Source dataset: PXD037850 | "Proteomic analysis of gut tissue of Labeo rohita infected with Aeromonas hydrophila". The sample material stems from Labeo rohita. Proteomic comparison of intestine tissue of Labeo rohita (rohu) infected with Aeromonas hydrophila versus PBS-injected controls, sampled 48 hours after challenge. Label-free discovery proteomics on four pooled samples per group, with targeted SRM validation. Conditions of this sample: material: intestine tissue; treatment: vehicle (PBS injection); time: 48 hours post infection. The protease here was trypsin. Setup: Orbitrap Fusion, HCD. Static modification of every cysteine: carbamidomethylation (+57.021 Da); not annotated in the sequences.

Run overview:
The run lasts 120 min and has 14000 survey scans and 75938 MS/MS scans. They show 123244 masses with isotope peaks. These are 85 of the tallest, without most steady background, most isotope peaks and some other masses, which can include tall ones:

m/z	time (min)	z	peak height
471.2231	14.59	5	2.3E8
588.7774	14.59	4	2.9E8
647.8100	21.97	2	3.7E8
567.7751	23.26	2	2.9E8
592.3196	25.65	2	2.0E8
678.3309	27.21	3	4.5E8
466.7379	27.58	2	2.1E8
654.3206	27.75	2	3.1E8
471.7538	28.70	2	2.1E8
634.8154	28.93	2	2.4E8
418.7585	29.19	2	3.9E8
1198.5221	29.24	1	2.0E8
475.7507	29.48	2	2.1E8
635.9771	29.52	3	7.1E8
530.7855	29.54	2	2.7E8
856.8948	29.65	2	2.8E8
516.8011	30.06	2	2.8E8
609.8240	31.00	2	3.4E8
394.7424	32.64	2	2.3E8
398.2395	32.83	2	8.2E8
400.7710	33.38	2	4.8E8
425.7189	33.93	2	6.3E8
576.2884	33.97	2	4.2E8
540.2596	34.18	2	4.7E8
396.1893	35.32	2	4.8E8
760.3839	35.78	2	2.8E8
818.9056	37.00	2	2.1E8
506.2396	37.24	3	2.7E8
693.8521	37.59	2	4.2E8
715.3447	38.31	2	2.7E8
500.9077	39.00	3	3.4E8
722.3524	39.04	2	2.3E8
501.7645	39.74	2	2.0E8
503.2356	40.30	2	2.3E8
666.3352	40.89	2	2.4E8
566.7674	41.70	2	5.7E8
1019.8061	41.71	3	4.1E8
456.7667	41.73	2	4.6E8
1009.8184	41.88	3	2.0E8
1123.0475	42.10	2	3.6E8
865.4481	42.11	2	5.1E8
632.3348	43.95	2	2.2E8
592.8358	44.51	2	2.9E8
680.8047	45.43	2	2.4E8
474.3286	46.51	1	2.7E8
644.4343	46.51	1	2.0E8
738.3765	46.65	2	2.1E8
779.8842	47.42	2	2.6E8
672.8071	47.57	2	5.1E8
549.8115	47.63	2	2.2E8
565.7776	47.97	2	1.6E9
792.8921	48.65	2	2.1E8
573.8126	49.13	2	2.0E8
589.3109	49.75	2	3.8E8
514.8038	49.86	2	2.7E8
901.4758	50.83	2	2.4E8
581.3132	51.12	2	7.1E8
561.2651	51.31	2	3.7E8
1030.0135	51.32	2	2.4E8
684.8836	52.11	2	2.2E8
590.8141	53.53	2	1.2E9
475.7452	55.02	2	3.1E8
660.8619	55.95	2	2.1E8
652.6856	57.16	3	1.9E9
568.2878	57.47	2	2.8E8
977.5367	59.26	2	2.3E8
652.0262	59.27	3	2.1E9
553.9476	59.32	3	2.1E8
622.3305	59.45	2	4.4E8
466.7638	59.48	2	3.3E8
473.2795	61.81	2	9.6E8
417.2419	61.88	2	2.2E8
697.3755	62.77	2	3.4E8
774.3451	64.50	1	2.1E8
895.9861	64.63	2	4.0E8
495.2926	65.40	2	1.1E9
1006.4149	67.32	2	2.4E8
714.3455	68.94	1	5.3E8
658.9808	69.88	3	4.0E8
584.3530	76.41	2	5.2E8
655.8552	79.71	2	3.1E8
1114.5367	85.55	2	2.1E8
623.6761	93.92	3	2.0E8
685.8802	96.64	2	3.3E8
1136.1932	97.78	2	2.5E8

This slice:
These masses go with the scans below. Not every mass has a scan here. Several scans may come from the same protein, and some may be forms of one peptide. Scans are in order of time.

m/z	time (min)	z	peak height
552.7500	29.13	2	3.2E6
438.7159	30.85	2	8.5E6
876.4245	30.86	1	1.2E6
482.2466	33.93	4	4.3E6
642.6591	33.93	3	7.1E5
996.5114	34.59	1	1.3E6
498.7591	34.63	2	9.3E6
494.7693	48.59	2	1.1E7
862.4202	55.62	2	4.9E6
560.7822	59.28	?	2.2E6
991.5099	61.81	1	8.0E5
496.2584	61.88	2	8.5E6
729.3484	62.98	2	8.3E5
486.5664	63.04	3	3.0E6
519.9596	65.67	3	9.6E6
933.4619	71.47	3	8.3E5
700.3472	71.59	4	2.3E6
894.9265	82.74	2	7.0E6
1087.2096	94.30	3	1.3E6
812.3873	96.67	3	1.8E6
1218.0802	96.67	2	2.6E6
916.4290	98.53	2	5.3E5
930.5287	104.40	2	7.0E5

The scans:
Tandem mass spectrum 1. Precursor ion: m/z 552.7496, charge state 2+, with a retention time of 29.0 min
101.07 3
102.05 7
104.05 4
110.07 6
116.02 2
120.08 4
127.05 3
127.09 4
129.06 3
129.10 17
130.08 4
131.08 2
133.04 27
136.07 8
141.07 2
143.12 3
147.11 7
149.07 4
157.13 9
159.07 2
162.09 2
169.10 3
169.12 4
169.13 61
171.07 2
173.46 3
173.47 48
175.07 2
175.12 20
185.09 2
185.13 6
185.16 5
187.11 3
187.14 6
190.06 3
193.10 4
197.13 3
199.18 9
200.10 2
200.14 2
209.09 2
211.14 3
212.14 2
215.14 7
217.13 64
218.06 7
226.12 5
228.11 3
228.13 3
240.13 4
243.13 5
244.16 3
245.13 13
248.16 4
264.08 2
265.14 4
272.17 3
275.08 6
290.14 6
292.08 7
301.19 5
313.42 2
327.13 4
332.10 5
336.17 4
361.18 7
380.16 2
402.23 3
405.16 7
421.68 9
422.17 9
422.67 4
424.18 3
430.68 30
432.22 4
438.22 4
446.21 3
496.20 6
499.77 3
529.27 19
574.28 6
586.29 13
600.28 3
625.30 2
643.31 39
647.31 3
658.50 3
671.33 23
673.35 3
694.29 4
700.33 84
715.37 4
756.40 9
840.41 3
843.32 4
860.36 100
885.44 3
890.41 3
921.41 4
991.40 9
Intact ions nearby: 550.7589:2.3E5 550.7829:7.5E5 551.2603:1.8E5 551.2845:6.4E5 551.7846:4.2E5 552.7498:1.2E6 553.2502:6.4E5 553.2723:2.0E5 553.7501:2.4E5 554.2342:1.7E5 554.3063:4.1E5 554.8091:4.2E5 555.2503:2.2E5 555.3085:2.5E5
Fragment annotation: 175.12 is y1+ +R | 290.14 is y2+ +D | 361.18 is y3+ +A | 432.22 is y4+ +A | 529.27 is y5+ +P | 265.14 is y5++ | 586.29 is y6+ +G | 643.31 is y7+ +G | 700.33 is y8+ +G | 860.36 is y9+ +C | 430.68 is y9++ | 991.40 is y10+ +M | 496.20 is y10++ | 245.13 is b2+ +LM | 405.16 is b3+ +C | 625.30 is y7-H2O+ | 421.68 is y9-H2O++ | 422.17 is y9-NH3++ | 217.13 is a2+ | 169.10 is int PA | 190.06 is int CG-CO | 218.06 is int CG | 226.12 is int GPA | 240.13 is int PAA | 264.08 is int MC-CO | 275.08 is int CGG | 292.08 is int MC | 332.10 is int CGGG | 104.05 is Imm-M | 133.04 is Imm-C(cam)
Top hit: LMCGGGPAADR [confident, 99%]
From: Aldehyde dehydrogenase, mitochondrial (H4Q32_002220, A0ABQ8MNG5)

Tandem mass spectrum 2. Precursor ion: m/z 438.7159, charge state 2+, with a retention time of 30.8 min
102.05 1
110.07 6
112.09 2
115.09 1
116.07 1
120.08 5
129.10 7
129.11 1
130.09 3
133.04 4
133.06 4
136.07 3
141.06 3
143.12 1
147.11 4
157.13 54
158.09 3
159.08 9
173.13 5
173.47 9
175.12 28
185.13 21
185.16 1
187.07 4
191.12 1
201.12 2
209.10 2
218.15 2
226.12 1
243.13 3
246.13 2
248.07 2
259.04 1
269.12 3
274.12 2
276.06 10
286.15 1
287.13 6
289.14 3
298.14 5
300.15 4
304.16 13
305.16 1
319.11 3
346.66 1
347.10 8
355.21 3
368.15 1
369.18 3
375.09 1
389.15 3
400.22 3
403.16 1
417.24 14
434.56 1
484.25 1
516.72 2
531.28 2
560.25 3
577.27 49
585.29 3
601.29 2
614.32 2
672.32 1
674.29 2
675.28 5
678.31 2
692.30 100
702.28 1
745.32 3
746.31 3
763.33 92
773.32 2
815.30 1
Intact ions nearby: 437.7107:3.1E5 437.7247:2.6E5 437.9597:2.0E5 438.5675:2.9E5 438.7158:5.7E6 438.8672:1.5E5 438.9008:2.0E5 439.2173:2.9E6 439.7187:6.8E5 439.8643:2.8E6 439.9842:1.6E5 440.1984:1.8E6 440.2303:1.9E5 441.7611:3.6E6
Fragment annotation: 175.12 is y1+ +R | 304.16 is y2+ +E | 417.24 is y3+ +I | 577.27 is y4+ +C | 289.14 is y4++ | 692.30 is y5+ +D | 346.66 is y5++ | 763.33 is y6+ +A | 185.13 is b2+ +LA | 300.15 is b3+ +D | 158.09 is y1-NH3+ | 286.15 is y2-H2O+ | 287.13 is y2-NH3+ | 400.22 is y3-NH3+ | 560.25 is y4-NH3+ | 674.29 is y5-H2O+ | 675.28 is y5-NH3+ | 745.32 is y6-H2O+ | 746.31 is y6-NH3+ | 157.13 is a2+ | 159.08 is int AD-CO | 187.07 is int AD | 243.13 is int IE | 246.13 is int CI-CO | 248.07 is int DC-CO | 274.12 is int CI | 276.06 is int DC | 347.10 is int ADC | 389.15 is int DCI | 403.16 is int CIE | 102.05 is Imm-E | 112.09 is Imm-R-NH3 | 129.11 is Imm-R | 133.04 is Imm-C(cam)
Top hit: LADCIER [confident, 99%]
From: Aldehyde dehydrogenase, mitochondrial (H4Q32_002220, A0ABQ8MNG5)

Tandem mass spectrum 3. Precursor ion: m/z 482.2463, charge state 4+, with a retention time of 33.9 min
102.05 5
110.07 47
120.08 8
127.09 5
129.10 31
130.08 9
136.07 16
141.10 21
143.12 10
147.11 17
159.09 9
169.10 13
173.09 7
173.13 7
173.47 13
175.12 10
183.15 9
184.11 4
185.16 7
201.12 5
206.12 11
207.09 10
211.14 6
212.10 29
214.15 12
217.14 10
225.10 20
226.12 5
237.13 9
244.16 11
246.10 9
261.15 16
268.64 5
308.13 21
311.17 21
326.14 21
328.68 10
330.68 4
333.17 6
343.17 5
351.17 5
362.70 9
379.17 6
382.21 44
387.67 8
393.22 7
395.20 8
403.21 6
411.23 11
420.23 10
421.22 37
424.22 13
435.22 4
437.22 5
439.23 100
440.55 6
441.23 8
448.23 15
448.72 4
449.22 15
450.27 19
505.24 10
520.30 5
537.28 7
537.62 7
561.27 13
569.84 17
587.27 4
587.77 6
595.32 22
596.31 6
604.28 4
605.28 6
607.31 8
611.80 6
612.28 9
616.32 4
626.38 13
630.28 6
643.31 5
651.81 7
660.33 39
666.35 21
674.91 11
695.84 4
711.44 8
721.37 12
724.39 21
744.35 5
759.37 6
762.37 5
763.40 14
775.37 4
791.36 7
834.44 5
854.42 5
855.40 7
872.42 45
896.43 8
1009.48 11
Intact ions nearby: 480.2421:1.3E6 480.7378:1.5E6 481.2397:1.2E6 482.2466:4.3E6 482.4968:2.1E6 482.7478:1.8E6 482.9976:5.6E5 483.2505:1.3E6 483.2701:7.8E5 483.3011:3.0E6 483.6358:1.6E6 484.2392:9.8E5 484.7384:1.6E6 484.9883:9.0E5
Fragment annotation: 147.11 is y1+ +K | 261.15 is y2+ +N | 424.22 is y3+ +Y | 561.27 is y4+ +H | 330.68 is y5++ +V | 775.37 is y6+ +D | 872.42 is y7+ +P | 1009.48 is y8+ +H | 505.24 is y8++ | 611.80 is y10++ +NV | 660.33 is y11++ +P | 440.55 is y11+++ | 695.84 is y12++ +A | 225.10 is b2+ +HS | 326.14 is b3+ +T | 439.23 is b4+ +I | 268.64 is b5++ +P | 607.31 is b6+ +A | 129.10 is y1-H2O+ | 130.08 is y1-NH3+ | 643.31 is y5-NH3+ | 855.40 is y7-NH3+ | 651.81 is y11-NH3++ | 207.09 is b2-H2O+ | 308.13 is b3-H2O+ | 421.22 is b4-H2O+ | 411.23 is a4+ | 141.10 is int PA-CO | 169.10 is int PA | 183.15 is int IP-CO | 184.11 is int PN-CO | 211.14 is int IP | 212.10 is int PN | 237.13 is int VH | 311.17 is int PNV | 351.17 is int NVH | 382.21 is int APNV | 448.23 is int PNVH | 616.32 is int PAPNVH | 110.07 is Imm-H | 136.07 is Imm-Y
Top hit: HSTIPAPNVHPDVHYNK [confident, 99%]
From: Aldehyde dehydrogenase, mitochondrial (H4Q32_002220, A0ABQ8MNG5)

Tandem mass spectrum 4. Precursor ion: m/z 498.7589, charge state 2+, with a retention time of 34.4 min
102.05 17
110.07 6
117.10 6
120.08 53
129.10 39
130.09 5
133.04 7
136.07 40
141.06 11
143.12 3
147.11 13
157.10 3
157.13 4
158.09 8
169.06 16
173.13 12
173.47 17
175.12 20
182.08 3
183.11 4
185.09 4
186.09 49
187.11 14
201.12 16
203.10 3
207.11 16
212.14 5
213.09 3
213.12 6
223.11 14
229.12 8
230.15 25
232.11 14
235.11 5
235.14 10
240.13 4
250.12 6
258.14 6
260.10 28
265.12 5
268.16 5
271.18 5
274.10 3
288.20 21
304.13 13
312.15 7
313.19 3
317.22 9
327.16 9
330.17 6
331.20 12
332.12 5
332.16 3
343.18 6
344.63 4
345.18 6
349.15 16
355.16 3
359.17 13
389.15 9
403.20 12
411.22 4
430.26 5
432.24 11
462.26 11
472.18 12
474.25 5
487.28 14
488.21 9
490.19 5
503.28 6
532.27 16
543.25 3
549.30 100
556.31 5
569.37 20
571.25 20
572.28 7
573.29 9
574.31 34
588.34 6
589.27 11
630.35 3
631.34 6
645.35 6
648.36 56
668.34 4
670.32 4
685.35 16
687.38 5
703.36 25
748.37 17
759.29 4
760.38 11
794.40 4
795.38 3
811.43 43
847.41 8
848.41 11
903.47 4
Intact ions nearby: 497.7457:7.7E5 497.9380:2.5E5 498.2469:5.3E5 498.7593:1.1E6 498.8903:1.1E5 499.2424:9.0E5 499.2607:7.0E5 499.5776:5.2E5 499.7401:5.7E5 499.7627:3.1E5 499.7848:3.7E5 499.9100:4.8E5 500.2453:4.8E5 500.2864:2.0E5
Fragment annotation: 175.12 is y1+ +R | 288.20 is y2+ +L | 462.26 is y4+ +SS | 549.30 is y5+ +S | 648.36 is y6+ +V | 811.43 is y7+ +Y | 186.09 is b2+ +AN | 349.15 is b3+ +Y | 271.18 is y2-NH3+ | 532.27 is y5-NH3+ | 630.35 is y6-H2O+ | 631.34 is y6-NH3+ | 794.40 is y7-NH3+ | 169.06 is b2-NH3+ | 332.12 is b3-NH3+ | 158.09 is a2+ | 136.07 is Imm-Y
Top hit: ANYVSSSLR [confident, 99%]
From: Aldehyde dehydrogenase, mitochondrial (H4Q32_002220, A0ABQ8MNG5)

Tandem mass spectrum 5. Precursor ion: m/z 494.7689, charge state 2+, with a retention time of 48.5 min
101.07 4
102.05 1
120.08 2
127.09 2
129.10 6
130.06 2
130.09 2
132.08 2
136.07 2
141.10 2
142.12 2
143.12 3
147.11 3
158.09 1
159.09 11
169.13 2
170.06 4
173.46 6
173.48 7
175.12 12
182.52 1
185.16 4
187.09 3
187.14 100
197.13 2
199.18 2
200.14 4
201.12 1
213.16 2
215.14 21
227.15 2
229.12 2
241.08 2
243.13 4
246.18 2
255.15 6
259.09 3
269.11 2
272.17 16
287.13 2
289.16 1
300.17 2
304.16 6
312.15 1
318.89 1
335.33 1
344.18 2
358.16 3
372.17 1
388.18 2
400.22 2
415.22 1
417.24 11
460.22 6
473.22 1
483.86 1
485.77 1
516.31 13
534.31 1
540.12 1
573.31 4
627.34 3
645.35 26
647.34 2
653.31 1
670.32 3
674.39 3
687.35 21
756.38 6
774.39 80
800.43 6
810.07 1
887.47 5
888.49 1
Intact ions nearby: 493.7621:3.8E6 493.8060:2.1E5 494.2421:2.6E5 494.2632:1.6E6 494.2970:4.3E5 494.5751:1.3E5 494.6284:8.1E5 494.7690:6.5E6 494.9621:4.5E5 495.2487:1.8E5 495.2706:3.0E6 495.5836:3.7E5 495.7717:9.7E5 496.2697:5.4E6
Fragment annotation: 175.12 is y1+ +R | 304.16 is y2+ +E | 417.24 is y3+ +I | 516.31 is y4+ +V | 645.35 is y5+ +E | 774.39 is y6+ +E | 887.47 is y7+ +L | 215.14 is b2+ +TL | 344.18 is b3+ +E | 473.22 is b4+ +E | 158.09 is y1-NH3+ | 287.13 is y2-NH3+ | 400.22 is y3-NH3+ | 627.34 is y5-H2O+ | 756.38 is y6-H2O+ | 197.13 is b2-H2O+ | 187.14 is a2+ | 185.16 is int VI-CO | 201.12 is int EV-CO | 213.16 is int VI | 229.12 is int EV | 241.08 is int EE-H2O | 243.13 is int LE | 259.09 is int EE | 358.16 is int EEV | 372.17 is int LEE | 102.05 is Imm-E
Top hit: TLEEVIER [tentative, 50%]; alternatively TIEEVIER [tentative, 50%]
The I/L forms fit the peaks equally well.
From: Aldehyde dehydrogenase, mitochondrial (H4Q32_002220, A0ABQ8MNG5)
Probably mixed in: WINLGNNR/2 at m/z 493.76, with 289.16 is y2+ | 300.17 is b2+ | 460.22 is y4+ | 573.31 is y5+ | 687.35 is y6+ | 800.43 is y7+

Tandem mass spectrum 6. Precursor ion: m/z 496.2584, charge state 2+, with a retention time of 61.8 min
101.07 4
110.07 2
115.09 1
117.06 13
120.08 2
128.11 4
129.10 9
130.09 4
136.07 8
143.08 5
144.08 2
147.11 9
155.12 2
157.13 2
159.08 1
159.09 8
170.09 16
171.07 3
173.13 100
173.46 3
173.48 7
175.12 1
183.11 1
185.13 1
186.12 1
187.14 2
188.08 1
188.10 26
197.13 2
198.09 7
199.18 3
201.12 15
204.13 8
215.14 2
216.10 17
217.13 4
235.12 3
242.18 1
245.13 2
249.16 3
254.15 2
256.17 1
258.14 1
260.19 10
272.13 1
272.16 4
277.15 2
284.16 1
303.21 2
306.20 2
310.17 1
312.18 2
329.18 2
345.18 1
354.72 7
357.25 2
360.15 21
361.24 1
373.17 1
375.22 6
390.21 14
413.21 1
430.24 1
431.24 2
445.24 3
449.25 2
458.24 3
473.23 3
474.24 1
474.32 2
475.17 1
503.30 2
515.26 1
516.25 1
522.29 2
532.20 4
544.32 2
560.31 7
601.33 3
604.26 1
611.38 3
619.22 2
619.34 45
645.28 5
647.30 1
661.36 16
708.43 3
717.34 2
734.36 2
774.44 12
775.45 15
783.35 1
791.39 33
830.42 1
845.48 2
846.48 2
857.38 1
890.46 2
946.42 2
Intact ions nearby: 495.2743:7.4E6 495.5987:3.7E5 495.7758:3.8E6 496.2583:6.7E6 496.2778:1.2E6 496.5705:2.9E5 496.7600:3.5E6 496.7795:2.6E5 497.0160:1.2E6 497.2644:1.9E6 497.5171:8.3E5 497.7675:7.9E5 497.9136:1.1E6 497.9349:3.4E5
Fragment annotation: 147.11 is y1+ +K | 260.19 is y2+ +L | 375.22 is y3+ +D | 522.29 is y4+ +F | 619.34 is y5+ +P | 310.17 is y5++ | 734.36 is y6+ +D | 791.39 is y7+ +G | 890.46 is y8+ +V | 201.12 is b2+ +TV | 258.14 is b3+ +G | 373.17 is b4+ +D | 129.10 is y1-H2O+ | 130.09 is y1-NH3+ | 242.18 is y2-H2O+ | 601.33 is y5-H2O+ | 717.34 is y6-NH3+ | 183.11 is b2-H2O+ | 173.13 is a2+ | 217.13 is int PF-CO | 245.13 is int PF | 360.15 is int DPF | 473.23 is int PFDL | 120.08 is Imm-F
Top hit: TVGDPFDLK [confident, 99%]
From: Aldehyde dehydrogenase, mitochondrial (H4Q32_002220, A0ABQ8MNG5)

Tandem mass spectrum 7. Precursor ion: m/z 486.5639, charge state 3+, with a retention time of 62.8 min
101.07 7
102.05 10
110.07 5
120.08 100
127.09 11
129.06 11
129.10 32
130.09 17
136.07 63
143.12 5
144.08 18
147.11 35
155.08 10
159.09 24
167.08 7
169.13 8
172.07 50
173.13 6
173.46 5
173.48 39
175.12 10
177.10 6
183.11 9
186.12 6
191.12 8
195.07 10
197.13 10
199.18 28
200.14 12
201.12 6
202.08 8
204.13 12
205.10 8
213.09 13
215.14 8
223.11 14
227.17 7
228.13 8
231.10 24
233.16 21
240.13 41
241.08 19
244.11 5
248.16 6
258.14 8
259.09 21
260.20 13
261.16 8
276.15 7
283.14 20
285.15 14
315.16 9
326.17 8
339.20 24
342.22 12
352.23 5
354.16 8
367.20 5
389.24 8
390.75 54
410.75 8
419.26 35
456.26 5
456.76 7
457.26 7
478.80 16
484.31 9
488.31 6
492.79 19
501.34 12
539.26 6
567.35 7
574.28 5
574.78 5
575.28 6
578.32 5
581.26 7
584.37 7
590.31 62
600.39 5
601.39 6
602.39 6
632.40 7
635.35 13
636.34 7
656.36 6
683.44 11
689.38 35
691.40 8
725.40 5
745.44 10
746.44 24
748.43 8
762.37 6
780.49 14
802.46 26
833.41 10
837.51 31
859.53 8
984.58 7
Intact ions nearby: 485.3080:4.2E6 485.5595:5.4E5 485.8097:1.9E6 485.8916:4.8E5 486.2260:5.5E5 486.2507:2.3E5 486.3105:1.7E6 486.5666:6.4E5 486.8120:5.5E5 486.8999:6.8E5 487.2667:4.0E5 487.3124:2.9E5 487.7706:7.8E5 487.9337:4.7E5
Fragment annotation: 147.11 is y1+ +K | 204.13 is y2+ +G | 762.37 is y6+ | 833.41 is y7+ +A | 574.28 is y10++ +AGW | 129.10 is y1-H2O+ | 130.09 is y1-NH3+ | 186.12 is y2-H2O+ | 315.16 is y3-H2O+ | 283.14 is a2+ | 102.05 is Imm-E | 120.08 is Imm-F | 136.07 is Imm-Y | 159.09 is Imm-W | 574.78 is y10++ isotope | 575.28 is y10++ 2nd isotope
Top hit: YFAGWADKWEGK [fairly confident, 90%]
From: Aldehyde dehydrogenase, mitochondrial (H4Q32_002220, A0ABQ8MNG5)

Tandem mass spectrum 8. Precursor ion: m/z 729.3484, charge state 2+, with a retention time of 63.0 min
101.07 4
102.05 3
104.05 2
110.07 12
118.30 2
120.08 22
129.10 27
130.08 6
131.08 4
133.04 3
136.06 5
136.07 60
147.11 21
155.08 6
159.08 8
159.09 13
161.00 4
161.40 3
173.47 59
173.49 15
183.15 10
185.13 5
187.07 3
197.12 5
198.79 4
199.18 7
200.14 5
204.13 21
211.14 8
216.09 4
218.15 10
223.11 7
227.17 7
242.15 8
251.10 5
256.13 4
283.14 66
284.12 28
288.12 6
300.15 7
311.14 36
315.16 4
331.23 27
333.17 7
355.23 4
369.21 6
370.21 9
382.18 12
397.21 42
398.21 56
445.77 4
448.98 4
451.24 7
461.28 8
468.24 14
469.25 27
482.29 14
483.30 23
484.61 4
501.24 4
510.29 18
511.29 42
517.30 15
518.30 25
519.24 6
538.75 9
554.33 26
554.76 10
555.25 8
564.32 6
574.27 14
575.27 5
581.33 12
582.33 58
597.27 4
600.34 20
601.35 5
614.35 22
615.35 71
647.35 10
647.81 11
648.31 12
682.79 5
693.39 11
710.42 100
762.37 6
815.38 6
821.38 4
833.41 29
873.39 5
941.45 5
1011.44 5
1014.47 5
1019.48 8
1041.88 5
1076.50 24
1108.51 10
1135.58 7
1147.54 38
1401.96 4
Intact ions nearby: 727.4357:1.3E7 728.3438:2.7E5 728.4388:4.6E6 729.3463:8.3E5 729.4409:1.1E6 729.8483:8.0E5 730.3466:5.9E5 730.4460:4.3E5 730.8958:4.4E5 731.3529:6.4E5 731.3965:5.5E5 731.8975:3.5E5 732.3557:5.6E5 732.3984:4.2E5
Same neutral mass as scan 7, in a different charge state and at about the same time. Recurring here: scan 7's y1+, y2+, y6+, y7+ and y10++.
Fragment annotation: 147.11 is y1+ +K | 204.13 is y2+ +G | 333.17 is y3+ +E | 647.35 is y5+ +KW | 762.37 is y6+ +D | 833.41 is y7+ +A | 1019.48 is y8+ +W | 1076.50 is y9+ +G | 538.75 is y9++ | 1147.54 is y10+ +A | 574.27 is y10++ | 647.81 is y11++ +F | 311.14 is b2+ +YF | 382.18 is b3+ +A | 129.10 is y1-H2O+ | 130.08 is y1-NH3+ | 315.16 is y3-H2O+ | 501.24 is y4-H2O+ | 283.14 is a2+ | 102.05 is Imm-E | 120.08 is Imm-F | 136.07 is Imm-Y | 159.09 is Imm-W | 648.31 is y11++ isotope
Top hit: YFAGWADKWEGK [confident, 99%]
From: Aldehyde dehydrogenase, mitochondrial (H4Q32_002220, A0ABQ8MNG5)

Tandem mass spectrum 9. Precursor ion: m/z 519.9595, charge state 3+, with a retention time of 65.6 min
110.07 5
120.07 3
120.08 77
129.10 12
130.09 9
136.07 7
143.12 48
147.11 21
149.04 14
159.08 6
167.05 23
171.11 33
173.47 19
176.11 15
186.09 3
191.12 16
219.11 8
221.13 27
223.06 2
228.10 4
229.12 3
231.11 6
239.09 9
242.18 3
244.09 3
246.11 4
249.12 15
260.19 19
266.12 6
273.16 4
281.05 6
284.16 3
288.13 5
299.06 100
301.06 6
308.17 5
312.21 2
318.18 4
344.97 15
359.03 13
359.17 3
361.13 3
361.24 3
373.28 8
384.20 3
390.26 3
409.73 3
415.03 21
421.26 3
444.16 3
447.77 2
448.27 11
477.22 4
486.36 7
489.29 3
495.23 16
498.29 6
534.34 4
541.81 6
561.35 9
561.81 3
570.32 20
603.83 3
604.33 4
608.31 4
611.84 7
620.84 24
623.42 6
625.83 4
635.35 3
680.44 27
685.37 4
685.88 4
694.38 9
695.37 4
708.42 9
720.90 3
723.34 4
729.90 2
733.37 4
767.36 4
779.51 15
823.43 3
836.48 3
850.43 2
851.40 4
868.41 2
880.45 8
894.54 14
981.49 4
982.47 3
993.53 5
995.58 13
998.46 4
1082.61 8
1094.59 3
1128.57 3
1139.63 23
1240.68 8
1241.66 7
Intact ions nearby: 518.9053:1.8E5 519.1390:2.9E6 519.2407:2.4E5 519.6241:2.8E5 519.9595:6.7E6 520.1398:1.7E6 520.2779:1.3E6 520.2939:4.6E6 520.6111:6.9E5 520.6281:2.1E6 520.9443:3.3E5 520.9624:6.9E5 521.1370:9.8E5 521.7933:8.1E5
Fragment annotation: 147.11 is y1+ +K | 260.19 is y2+ +L | 373.28 is y3+ +I | 486.36 is y4+ +L | 623.42 is y5+ +H | 312.21 is y5++ | 680.44 is y6+ +G | 779.51 is y7+ +V | 390.26 is y7++ | 894.54 is y8+ +D | 447.77 is y8++ | 995.58 is y9+ +T | 498.29 is y9++ | 1082.61 is y10+ +S | 541.81 is y10++ | 1139.63 is y11+ +G | 570.32 is y11++ | 1240.68 is y12+ +T | 620.84 is y12++ | 694.38 is y13++ +F | 729.90 is y14++ +A | 171.11 is b2+ +VA | 318.18 is b3+ +F | 129.10 is y1-H2O+ | 130.09 is y1-NH3+ | 242.18 is y2-H2O+ | 489.29 is y9-H2O++ | 611.84 is y12-H2O++ | 685.37 is y13-H2O++ | 720.90 is y14-H2O++ | 143.12 is a2+ | 159.08 is int TG | 191.12 is int AF-CO | 219.11 is int AF | 221.13 is int FT-CO | 228.10 is int TGS-H2O | 231.11 is int FT-H2O | 246.11 is int TGS | 249.12 is int FT | 308.17 is int GHL | 361.13 is int GSTD | 421.26 is int GHLI | 110.07 is Imm-H | 120.08 is Imm-F
Top hit: VAFTGSTDVGHLILK [confident, 99%]
From: Aldehyde dehydrogenase, mitochondrial (H4Q32_002220, A0ABQ8MNG5)

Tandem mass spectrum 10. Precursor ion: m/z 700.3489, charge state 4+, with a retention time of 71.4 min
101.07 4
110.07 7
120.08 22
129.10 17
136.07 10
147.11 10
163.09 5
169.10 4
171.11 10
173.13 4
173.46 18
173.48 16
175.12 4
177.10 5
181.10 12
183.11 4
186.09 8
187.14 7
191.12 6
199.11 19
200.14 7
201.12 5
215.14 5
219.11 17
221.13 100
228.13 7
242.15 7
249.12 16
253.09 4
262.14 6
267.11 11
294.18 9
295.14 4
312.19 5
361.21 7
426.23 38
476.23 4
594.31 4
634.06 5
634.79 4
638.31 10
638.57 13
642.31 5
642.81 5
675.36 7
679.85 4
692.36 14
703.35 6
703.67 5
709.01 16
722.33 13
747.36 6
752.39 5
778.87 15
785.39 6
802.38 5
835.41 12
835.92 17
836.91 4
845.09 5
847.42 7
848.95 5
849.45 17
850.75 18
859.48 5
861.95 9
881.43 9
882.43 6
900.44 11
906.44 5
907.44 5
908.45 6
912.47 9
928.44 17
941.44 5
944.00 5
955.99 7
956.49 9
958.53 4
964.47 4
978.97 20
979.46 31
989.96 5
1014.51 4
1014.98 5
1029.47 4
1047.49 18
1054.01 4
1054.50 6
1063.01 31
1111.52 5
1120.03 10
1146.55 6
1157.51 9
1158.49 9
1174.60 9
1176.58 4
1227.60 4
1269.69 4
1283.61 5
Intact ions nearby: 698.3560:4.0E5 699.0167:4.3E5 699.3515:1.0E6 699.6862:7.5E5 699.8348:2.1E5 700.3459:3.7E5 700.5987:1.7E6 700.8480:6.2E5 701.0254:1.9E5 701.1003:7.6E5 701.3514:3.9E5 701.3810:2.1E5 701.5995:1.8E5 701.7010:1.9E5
Fragment annotation: 147.11 is y1+ +K | 262.14 is y2+ +D | 361.21 is y3+ +V | 476.23 is y4+ +D | 675.36 is y6+ +KA | 847.42 is y8+ +GD | 1047.49 is y10+ +AE | 1146.55 is y11+ +V | 1283.61 is y12+ +H | 642.31 is y12++ | 722.33 is y13++ +C | 778.87 is y14++ +I | 835.41 is y15++ +I | 928.44 is y17++ +GE | 978.97 is y18++ +T | 1063.01 is y20++ +PA | 709.01 is y20+++ | 1120.03 is y21++ +N | 1176.58 is y22++ +I | 850.75 is y24+++ +PT | 638.31 is y24++++ | 249.12 is b2+ +TF | 129.10 is y1-H2O+ | 1029.47 is y10-H2O+ | 1054.50 is y20-NH3++ | 1111.52 is y21-NH3++ | 1054.01 is b20-NH3++ | 221.13 is a2+ | 169.10 is int PA | 171.11 is int VA | 181.10 is int PT-H2O | 187.14 is int TI-CO | 199.11 is int PT | 200.14 is int KA | 215.14 is int TI | 228.13 is int IN | 294.18 is int PTI-H2O | 312.19 is int PTI | 426.23 is int PTIN | 110.07 is Imm-H | 120.08 is Imm-F | 638.57 is y24++++ isotope | 642.81 is y12++ isotope | 979.46 is y18++ isotope
Top hit: TFPTINPATGEIICHVAEGDKADVDK [confident, 99%]
From: Aldehyde dehydrogenase, mitochondrial (H4Q32_002220, A0ABQ8MNG5)

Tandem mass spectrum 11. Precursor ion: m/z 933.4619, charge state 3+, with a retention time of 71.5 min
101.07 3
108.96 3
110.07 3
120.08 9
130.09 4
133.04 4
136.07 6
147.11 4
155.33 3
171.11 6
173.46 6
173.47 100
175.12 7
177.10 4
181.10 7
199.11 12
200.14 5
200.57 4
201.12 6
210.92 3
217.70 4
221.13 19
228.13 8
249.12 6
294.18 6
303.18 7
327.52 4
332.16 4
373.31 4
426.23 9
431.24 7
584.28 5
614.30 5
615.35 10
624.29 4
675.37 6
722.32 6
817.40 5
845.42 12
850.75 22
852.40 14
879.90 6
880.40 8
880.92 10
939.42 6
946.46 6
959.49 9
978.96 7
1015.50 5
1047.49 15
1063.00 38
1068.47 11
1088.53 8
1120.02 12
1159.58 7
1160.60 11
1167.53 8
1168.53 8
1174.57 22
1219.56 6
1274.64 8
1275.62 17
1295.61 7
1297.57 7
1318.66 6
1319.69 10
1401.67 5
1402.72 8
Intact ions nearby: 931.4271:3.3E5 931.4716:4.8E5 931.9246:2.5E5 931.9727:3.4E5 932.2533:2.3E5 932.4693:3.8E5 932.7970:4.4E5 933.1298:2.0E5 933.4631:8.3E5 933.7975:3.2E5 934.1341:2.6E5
Same neutral mass as scan 10, in a different charge state and at about the same time. Recurring here: scan 10's y1+, y6+, y10+, y13++, y18++, y20++, y21++ and y24+++.
Fragment annotation: 147.11 is y1+ +K | 675.37 is y6+ | 1047.49 is y10+ | 722.32 is y13++ +CHV | 978.96 is y18++ | 1063.00 is y20++ +PA | 1120.02 is y21++ +N | 1275.62 is y24++ +PTI | 850.75 is y24+++ | 249.12 is b2+ +TF | 1219.56 is b23++ | 130.09 is y1-NH3+ | 221.13 is a2+ | 426.23 is int PTIN | 110.07 is Imm-H | 120.08 is Imm-F | 133.04 is Imm-C(cam)
Top hit: TFPTINPATGEIICHVAEGDKADVDK [fairly confident, 90%]
From: Aldehyde dehydrogenase, mitochondrial (H4Q32_002220, A0ABQ8MNG5)

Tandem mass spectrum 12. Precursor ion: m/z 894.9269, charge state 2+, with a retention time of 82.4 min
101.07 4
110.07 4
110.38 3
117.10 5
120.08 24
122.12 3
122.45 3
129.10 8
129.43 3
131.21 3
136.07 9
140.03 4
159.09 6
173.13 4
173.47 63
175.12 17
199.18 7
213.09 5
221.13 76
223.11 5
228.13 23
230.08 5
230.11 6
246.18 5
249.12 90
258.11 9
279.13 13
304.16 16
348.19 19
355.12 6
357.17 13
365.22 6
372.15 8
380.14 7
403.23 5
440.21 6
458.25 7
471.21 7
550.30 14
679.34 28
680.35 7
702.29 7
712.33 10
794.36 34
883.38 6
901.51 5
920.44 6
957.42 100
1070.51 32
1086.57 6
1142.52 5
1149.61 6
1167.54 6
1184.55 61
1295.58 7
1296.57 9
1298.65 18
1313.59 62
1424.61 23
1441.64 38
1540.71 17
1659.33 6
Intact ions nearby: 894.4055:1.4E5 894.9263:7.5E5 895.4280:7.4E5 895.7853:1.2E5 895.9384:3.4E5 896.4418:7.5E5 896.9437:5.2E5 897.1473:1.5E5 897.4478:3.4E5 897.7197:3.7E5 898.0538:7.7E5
Fragment annotation: 175.12 is y1+ +R | 304.16 is y2+ +E | 403.23 is y3+ +V | 550.30 is y4+ +F | 679.34 is y5+ +E | 794.36 is y6+ +D | 957.42 is y7+ +Y | 1070.51 is y8+ +I | 1184.55 is y9+ +N | 1313.59 is y10+ +E | 1441.64 is y11+ +Q | 1540.71 is y12+ +V | 249.12 is b2+ +TF | 348.19 is b3+ +V | 1295.58 is y10-H2O+ | 1296.57 is y10-NH3+ | 1424.61 is y11-NH3+ | 712.33 is y11-H2O++ | 221.13 is a2+ | 228.13 is int VQ | 230.11 is int QE-CO | 258.11 is int QE | 357.17 is int VQE | 471.21 is int VQEN | 101.07 is Imm-Q | 120.08 is Imm-F | 136.07 is Imm-Y
Top hit: TFVQENIYDEFVER [confident, 99%]
From: Aldehyde dehydrogenase, mitochondrial (H4Q32_002220, A0ABQ8MNG5)

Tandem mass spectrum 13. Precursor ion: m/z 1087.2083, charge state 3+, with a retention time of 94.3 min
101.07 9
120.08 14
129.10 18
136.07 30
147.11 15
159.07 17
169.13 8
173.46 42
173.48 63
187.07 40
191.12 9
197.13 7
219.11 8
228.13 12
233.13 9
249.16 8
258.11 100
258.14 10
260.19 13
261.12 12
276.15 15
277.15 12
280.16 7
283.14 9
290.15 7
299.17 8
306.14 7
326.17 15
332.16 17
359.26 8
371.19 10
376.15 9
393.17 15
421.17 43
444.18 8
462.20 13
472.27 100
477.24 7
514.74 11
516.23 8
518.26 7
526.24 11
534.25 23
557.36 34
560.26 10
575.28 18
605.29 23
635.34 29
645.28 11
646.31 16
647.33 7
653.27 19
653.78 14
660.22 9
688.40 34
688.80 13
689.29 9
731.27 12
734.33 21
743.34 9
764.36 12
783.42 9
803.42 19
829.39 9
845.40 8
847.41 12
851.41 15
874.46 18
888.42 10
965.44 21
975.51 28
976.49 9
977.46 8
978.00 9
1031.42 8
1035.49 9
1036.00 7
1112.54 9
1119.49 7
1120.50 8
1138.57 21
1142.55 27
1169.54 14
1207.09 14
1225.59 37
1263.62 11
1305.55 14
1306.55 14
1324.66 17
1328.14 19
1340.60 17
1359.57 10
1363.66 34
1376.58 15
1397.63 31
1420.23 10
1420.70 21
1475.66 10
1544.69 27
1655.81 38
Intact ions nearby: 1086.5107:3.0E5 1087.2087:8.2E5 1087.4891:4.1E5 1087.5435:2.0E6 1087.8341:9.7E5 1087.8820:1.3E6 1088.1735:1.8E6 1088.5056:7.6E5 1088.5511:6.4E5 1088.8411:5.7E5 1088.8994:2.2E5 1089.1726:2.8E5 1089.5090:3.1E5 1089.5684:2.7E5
Fragment annotation: 147.11 is y1+ +K | 260.19 is y2+ +I | 359.26 is y3+ +V | 557.36 is y5+ +PT | 688.40 is y6+ +M | 803.42 is y7+ +D | 874.46 is y8+ +A | 975.51 is y9+ +T | 1138.57 is y10+ +Y | 1225.59 is y11+ +S | 1324.66 is y12+ +V | 1655.81 is y15+ +PYA | 978.00 is y18++ +NGK | 1207.09 is y22++ | 1263.62 is y23++ +L | 1328.14 is y24++ +E | 1363.66 is y25++ +A | 187.07 is b2+ +DA | 258.11 is b3+ +A | 421.17 is b4+ +Y | 534.25 is b5+ +L | 605.29 is b6+ +A | 734.33 is b7+ +E | 847.41 is b8+ +L | 851.41 is b16++ | 129.10 is y1-H2O+ | 516.23 is b5-H2O+ | 159.07 is a2+ | 393.17 is a4+ | 233.13 is int PY-CO | 249.16 is int YL-CO | 261.12 is int PY | 277.15 is int YL | 306.14 is int AAY | 332.16 is int PYA | 136.07 is Imm-Y
Top hit: DAAYLAELETLDNGKPYAVSYTADMPTVIK [confident, 99%]
From: Aldehyde dehydrogenase, mitochondrial (H4Q32_002220, A0ABQ8MNG5)

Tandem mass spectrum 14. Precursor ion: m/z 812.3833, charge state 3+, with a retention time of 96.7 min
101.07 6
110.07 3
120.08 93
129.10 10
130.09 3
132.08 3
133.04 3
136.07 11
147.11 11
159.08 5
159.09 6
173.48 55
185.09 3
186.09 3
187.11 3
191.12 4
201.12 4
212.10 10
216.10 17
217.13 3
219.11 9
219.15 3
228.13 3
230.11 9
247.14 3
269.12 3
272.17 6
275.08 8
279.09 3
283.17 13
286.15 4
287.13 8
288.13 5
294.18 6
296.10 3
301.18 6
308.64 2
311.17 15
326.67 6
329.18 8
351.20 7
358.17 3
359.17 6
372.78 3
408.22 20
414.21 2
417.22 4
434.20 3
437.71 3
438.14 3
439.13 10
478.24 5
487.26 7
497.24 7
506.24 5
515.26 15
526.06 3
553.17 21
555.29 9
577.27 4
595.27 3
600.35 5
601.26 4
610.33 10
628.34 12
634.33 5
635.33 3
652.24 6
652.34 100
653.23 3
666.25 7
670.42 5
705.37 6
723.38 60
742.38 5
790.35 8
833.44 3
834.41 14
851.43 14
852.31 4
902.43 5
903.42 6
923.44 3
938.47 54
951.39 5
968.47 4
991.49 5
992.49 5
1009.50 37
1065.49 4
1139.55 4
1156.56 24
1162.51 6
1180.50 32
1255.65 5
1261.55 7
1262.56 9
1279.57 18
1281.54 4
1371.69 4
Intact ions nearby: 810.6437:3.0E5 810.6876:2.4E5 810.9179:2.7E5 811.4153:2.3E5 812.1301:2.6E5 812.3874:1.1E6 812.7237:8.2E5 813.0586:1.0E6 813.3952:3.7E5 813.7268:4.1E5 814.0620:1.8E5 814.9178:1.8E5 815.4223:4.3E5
Fragment annotation: 147.11 is y1+ +K | 294.18 is y2+ +F | 351.20 is y3+ +G | 408.22 is y4+ +G | 555.29 is y5+ +F | 652.34 is y6+ +P | 326.67 is y6++ | 723.38 is y7+ +A | 851.43 is y8+ +Q | 938.47 is y9+ +S | 1009.50 is y10+ +A | 1156.56 is y11+ +F | 1255.65 is y12+ +V | 230.11 is b3+ +AGT | 329.18 is b4+ +V | 515.26 is b5+ +W | 628.34 is b6+ +I | 742.38 is b7+ +N | 1180.50 is b10+ +CYD | 1279.57 is b11+ +V | 129.10 is y1-H2O+ | 130.09 is y1-NH3+ | 834.41 is y8-NH3+ | 991.49 is y10-H2O+ | 1139.55 is y11-NH3+ | 212.10 is b3-H2O+ | 311.17 is b4-H2O+ | 497.24 is b5-H2O+ | 610.33 is b6-H2O+ | 1261.55 is b11-H2O+ | 101.07 is a2+ | 301.18 is a4+ | 487.26 is a5+ | 600.35 is a6+ | 159.08 is int GT | 191.12 is int FA-CO | 201.12 is int TV | 216.10 is int SQ | 219.11 is int FA | 219.15 is int VF-CO | 228.13 is int IN | 247.14 is int VF | 269.12 is int ASQ-H2O | 275.08 is int NC | 279.09 is int YD | 286.15 is int VW | 287.13 is int ASQ | 359.17 is int PFGG | 414.21 is int WIN | 434.20 is int FASQ | 438.14 is int NCY | 439.13 is int CYD | 506.24 is int PFGGF | 553.17 is int NCYD | 120.08 is Imm-F | 133.04 is Imm-C(cam) | 136.07 is Imm-Y | 159.09 is Imm-W | 992.49 is y10-H2O+ isotope | 1262.56 is b11-H2O+ isotope
Top hit: AGTVWINCYDVFASQAPFGGFK [fairly confident, 90%]
From: Aldehyde dehydrogenase, mitochondrial (H4Q32_002220, A0ABQ8MNG5)

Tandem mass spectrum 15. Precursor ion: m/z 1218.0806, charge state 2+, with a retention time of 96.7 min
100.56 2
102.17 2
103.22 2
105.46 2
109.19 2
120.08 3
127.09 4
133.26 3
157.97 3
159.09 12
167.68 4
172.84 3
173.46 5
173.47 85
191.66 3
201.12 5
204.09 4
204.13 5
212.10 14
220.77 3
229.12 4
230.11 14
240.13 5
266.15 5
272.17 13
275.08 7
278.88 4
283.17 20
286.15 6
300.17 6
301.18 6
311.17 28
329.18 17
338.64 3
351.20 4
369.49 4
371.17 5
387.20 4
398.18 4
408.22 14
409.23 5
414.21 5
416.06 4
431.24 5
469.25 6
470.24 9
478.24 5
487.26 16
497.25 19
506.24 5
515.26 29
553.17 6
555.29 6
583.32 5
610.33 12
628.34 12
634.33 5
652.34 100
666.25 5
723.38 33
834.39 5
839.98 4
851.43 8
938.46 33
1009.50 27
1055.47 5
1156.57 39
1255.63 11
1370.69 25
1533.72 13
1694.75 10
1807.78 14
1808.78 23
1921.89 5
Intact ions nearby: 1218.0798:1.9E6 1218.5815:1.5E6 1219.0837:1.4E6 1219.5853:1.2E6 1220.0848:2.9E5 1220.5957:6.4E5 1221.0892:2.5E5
The same neutral mass as scan 14, at another charge and at about the same time. Shared peaks include that scan's y5+, y6+, y7+, y8+, y9+, y10+, y11+ and y12+.
Fragment annotation: 351.20 is y3+ +GFK | 408.22 is y4+ +G | 555.29 is y5+ +F | 652.34 is y6+ +P | 723.38 is y7+ +A | 851.43 is y8+ +Q | 938.46 is y9+ +S | 1009.50 is y10+ +A | 1156.57 is y11+ +F | 1255.63 is y12+ +V | 1533.72 is y14+ +YD | 1807.78 is y16+ +NC | 230.11 is b3+ +AGT | 329.18 is b4+ +V | 515.26 is b5+ +W | 628.34 is b6+ +I | 212.10 is b3-H2O+ | 311.17 is b4-H2O+ | 497.25 is b5-H2O+ | 610.33 is b6-H2O+ | 1694.75 is b15-H2O+ | 301.18 is a4+ | 487.26 is a5+ | 201.12 is int TV | 272.17 is int WI-CO | 275.08 is int NC | 286.15 is int VW | 300.17 is int WI | 387.20 is int TVW | 414.21 is int WIN | 506.24 is int PFGGF | 553.17 is int NCYD | 120.08 is Imm-F | 159.09 is Imm-W | 1808.78 is y16+ isotope
Top hit: AGTVWINCYDVFASQAPFGGFK [confident, 99%]
From: Aldehyde dehydrogenase, mitochondrial (H4Q32_002220, A0ABQ8MNG5)

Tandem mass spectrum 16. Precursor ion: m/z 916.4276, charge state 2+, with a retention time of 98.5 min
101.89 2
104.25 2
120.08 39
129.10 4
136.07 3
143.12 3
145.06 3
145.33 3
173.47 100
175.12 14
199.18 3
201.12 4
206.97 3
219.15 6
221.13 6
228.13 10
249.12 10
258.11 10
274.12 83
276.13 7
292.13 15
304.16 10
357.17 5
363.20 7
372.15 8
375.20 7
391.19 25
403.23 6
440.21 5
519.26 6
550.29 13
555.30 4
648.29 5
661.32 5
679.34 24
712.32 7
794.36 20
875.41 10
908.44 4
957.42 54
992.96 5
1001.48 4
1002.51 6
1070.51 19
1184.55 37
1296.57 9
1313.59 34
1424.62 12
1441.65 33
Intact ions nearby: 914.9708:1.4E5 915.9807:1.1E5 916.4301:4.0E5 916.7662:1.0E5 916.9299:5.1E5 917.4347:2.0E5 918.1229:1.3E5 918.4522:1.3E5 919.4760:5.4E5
Against scan 12, this peptide measures about 43.00 Da heavier. Recurring here: scan 12's y4+, y5+, y6+, y7+, y8+, y9+, y10+ and y11+. Shifted by that mass: scan 12's b2+ to 292.13, b3+ to 391.19.
Fragment annotation: 175.12 is y1+ +R | 304.16 is y2+ +E | 403.23 is y3+ +V | 550.29 is y4+ +F | 679.34 is y5+ +E | 794.36 is y6+ +D | 957.42 is y7+ +Y | 1070.51 is y8+ +I | 1184.55 is y9+ +N | 1313.59 is y10+ +E | 1441.65 is y11+ +Q | 145.06 is b1+ +[+43.0058]-T | 292.13 is b2+ +F | 391.19 is b3+ +V | 519.26 is b4+ +Q | 648.29 is b5+ +E | 875.41 is b7+ +NI | 661.32 is y5-H2O+ | 1296.57 is y10-NH3+ | 1424.62 is y11-NH3+ | 712.32 is y11-H2O++ | 274.12 is b2-H2O+ | 363.20 is a3+ | 228.13 is int VQ | 258.11 is int QE | 357.17 is int VQE | 372.15 is int QEN | 375.20 is int FVQ | 120.08 is Imm-F | 136.07 is Imm-Y
Top hit: [+43.0058]-TFVQENIYDEFVER [fairly confident, 90%]
From: Aldehyde dehydrogenase, mitochondrial (H4Q32_002220, A0ABQ8MNG5)

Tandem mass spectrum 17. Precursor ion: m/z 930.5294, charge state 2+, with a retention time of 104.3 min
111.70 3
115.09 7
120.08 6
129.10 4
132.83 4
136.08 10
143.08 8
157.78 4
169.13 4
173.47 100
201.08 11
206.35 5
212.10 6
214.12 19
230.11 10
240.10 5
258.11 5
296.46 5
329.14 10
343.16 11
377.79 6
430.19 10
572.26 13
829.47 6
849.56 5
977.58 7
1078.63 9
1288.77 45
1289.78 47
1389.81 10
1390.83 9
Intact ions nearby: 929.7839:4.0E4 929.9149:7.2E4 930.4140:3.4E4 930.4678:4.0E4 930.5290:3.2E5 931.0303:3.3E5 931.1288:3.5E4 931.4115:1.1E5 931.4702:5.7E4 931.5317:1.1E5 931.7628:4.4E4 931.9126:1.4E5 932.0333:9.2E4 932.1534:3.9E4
Fragment annotation: 977.58 is y9+ | 1078.63 is y10+ +T | 1288.77 is y12+ +PL | 1389.81 is y13+ +T | 143.08 is b1+ +[+43.0058]-V | 214.12 is b2+ +A | 343.16 is b3+ +E | 572.26 is b5+ +QT | 129.10 is y1-H2O+ | 115.09 is a1+ | 329.14 is int AEQ | 136.08 is Imm-Y | 1289.78 is y12+ isotope
Top hit: [+43.0058]-VAEQTPLTALYVASLIK [doubtful, 35%]
From: Aldehyde dehydrogenase, mitochondrial (H4Q32_002220, A0ABQ8MNG5), if the peptide is right

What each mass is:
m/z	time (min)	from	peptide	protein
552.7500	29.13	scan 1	LMCGGGPAADR	Aldehyde dehydrogenase, mitochondrial (A0ABQ8MNG5)
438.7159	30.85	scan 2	LADCIER	Aldehyde dehydrogenase, mitochondrial (A0ABQ8MNG5)
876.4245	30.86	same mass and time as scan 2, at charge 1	LADCIER	Aldehyde dehydrogenase, mitochondrial (A0ABQ8MNG5)
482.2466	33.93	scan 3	HSTIPAPNVHPDVHYNK	Aldehyde dehydrogenase, mitochondrial (A0ABQ8MNG5)
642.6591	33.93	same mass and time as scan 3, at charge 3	HSTIPAPNVHPDVHYNK	Aldehyde dehydrogenase, mitochondrial (A0ABQ8MNG5)
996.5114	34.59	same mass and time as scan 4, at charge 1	ANYVSSSLR	Aldehyde dehydrogenase, mitochondrial (A0ABQ8MNG5)
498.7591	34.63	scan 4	ANYVSSSLR	Aldehyde dehydrogenase, mitochondrial (A0ABQ8MNG5)
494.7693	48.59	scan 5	TLEEVIER (I or L uncertain)	Aldehyde dehydrogenase, mitochondrial (A0ABQ8MNG5)
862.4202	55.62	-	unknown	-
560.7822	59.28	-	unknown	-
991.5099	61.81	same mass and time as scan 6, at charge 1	TVGDPFDLK	Aldehyde dehydrogenase, mitochondrial (A0ABQ8MNG5)
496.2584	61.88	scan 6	TVGDPFDLK	Aldehyde dehydrogenase, mitochondrial (A0ABQ8MNG5)
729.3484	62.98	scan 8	YFAGWADKWEGK	Aldehyde dehydrogenase, mitochondrial (A0ABQ8MNG5)
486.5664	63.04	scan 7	YFAGWADKWEGK	Aldehyde dehydrogenase, mitochondrial (A0ABQ8MNG5)
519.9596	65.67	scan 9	VAFTGSTDVGHLILK	Aldehyde dehydrogenase, mitochondrial (A0ABQ8MNG5)
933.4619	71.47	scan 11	TFPTINPATGEIICHVAEGDKADVDK	Aldehyde dehydrogenase, mitochondrial (A0ABQ8MNG5)
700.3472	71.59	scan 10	TFPTINPATGEIICHVAEGDKADVDK	Aldehyde dehydrogenase, mitochondrial (A0ABQ8MNG5)
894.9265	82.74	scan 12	TFVQENIYDEFVER	Aldehyde dehydrogenase, mitochondrial (A0ABQ8MNG5)
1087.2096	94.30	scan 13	DAAYLAELETLDNGKPYAVSYTADMPTVIK	Aldehyde dehydrogenase, mitochondrial (A0ABQ8MNG5)
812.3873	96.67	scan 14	AGTVWINCYDVFASQAPFGGFK	Aldehyde dehydrogenase, mitochondrial (A0ABQ8MNG5)
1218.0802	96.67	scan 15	AGTVWINCYDVFASQAPFGGFK	Aldehyde dehydrogenase, mitochondrial (A0ABQ8MNG5)
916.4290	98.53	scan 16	[+43.0058]-TFVQENIYDEFVER	Aldehyde dehydrogenase, mitochondrial (A0ABQ8MNG5)
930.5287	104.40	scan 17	[+43.0058]-VAEQTPLTALYVASLIK (only a guess)	Aldehyde dehydrogenase, mitochondrial (A0ABQ8MNG5), if the peptide is right

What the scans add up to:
- Scans 1, 2, 3, 4, 5, 6, 7, 8, 9, 10, 11, 12, 13, 14, 15 and 16: 12 peptides of Aldehyde dehydrogenase, mitochondrial (H4Q32_002220, A0ABQ8MNG5). These scans cover residues 21-37, 52-77, 107-143, 147-158, 257-271, 324-337, 346-354, 383-393, 417-424 and 444-474 of its 505 residues. Scan 17 may belong here too.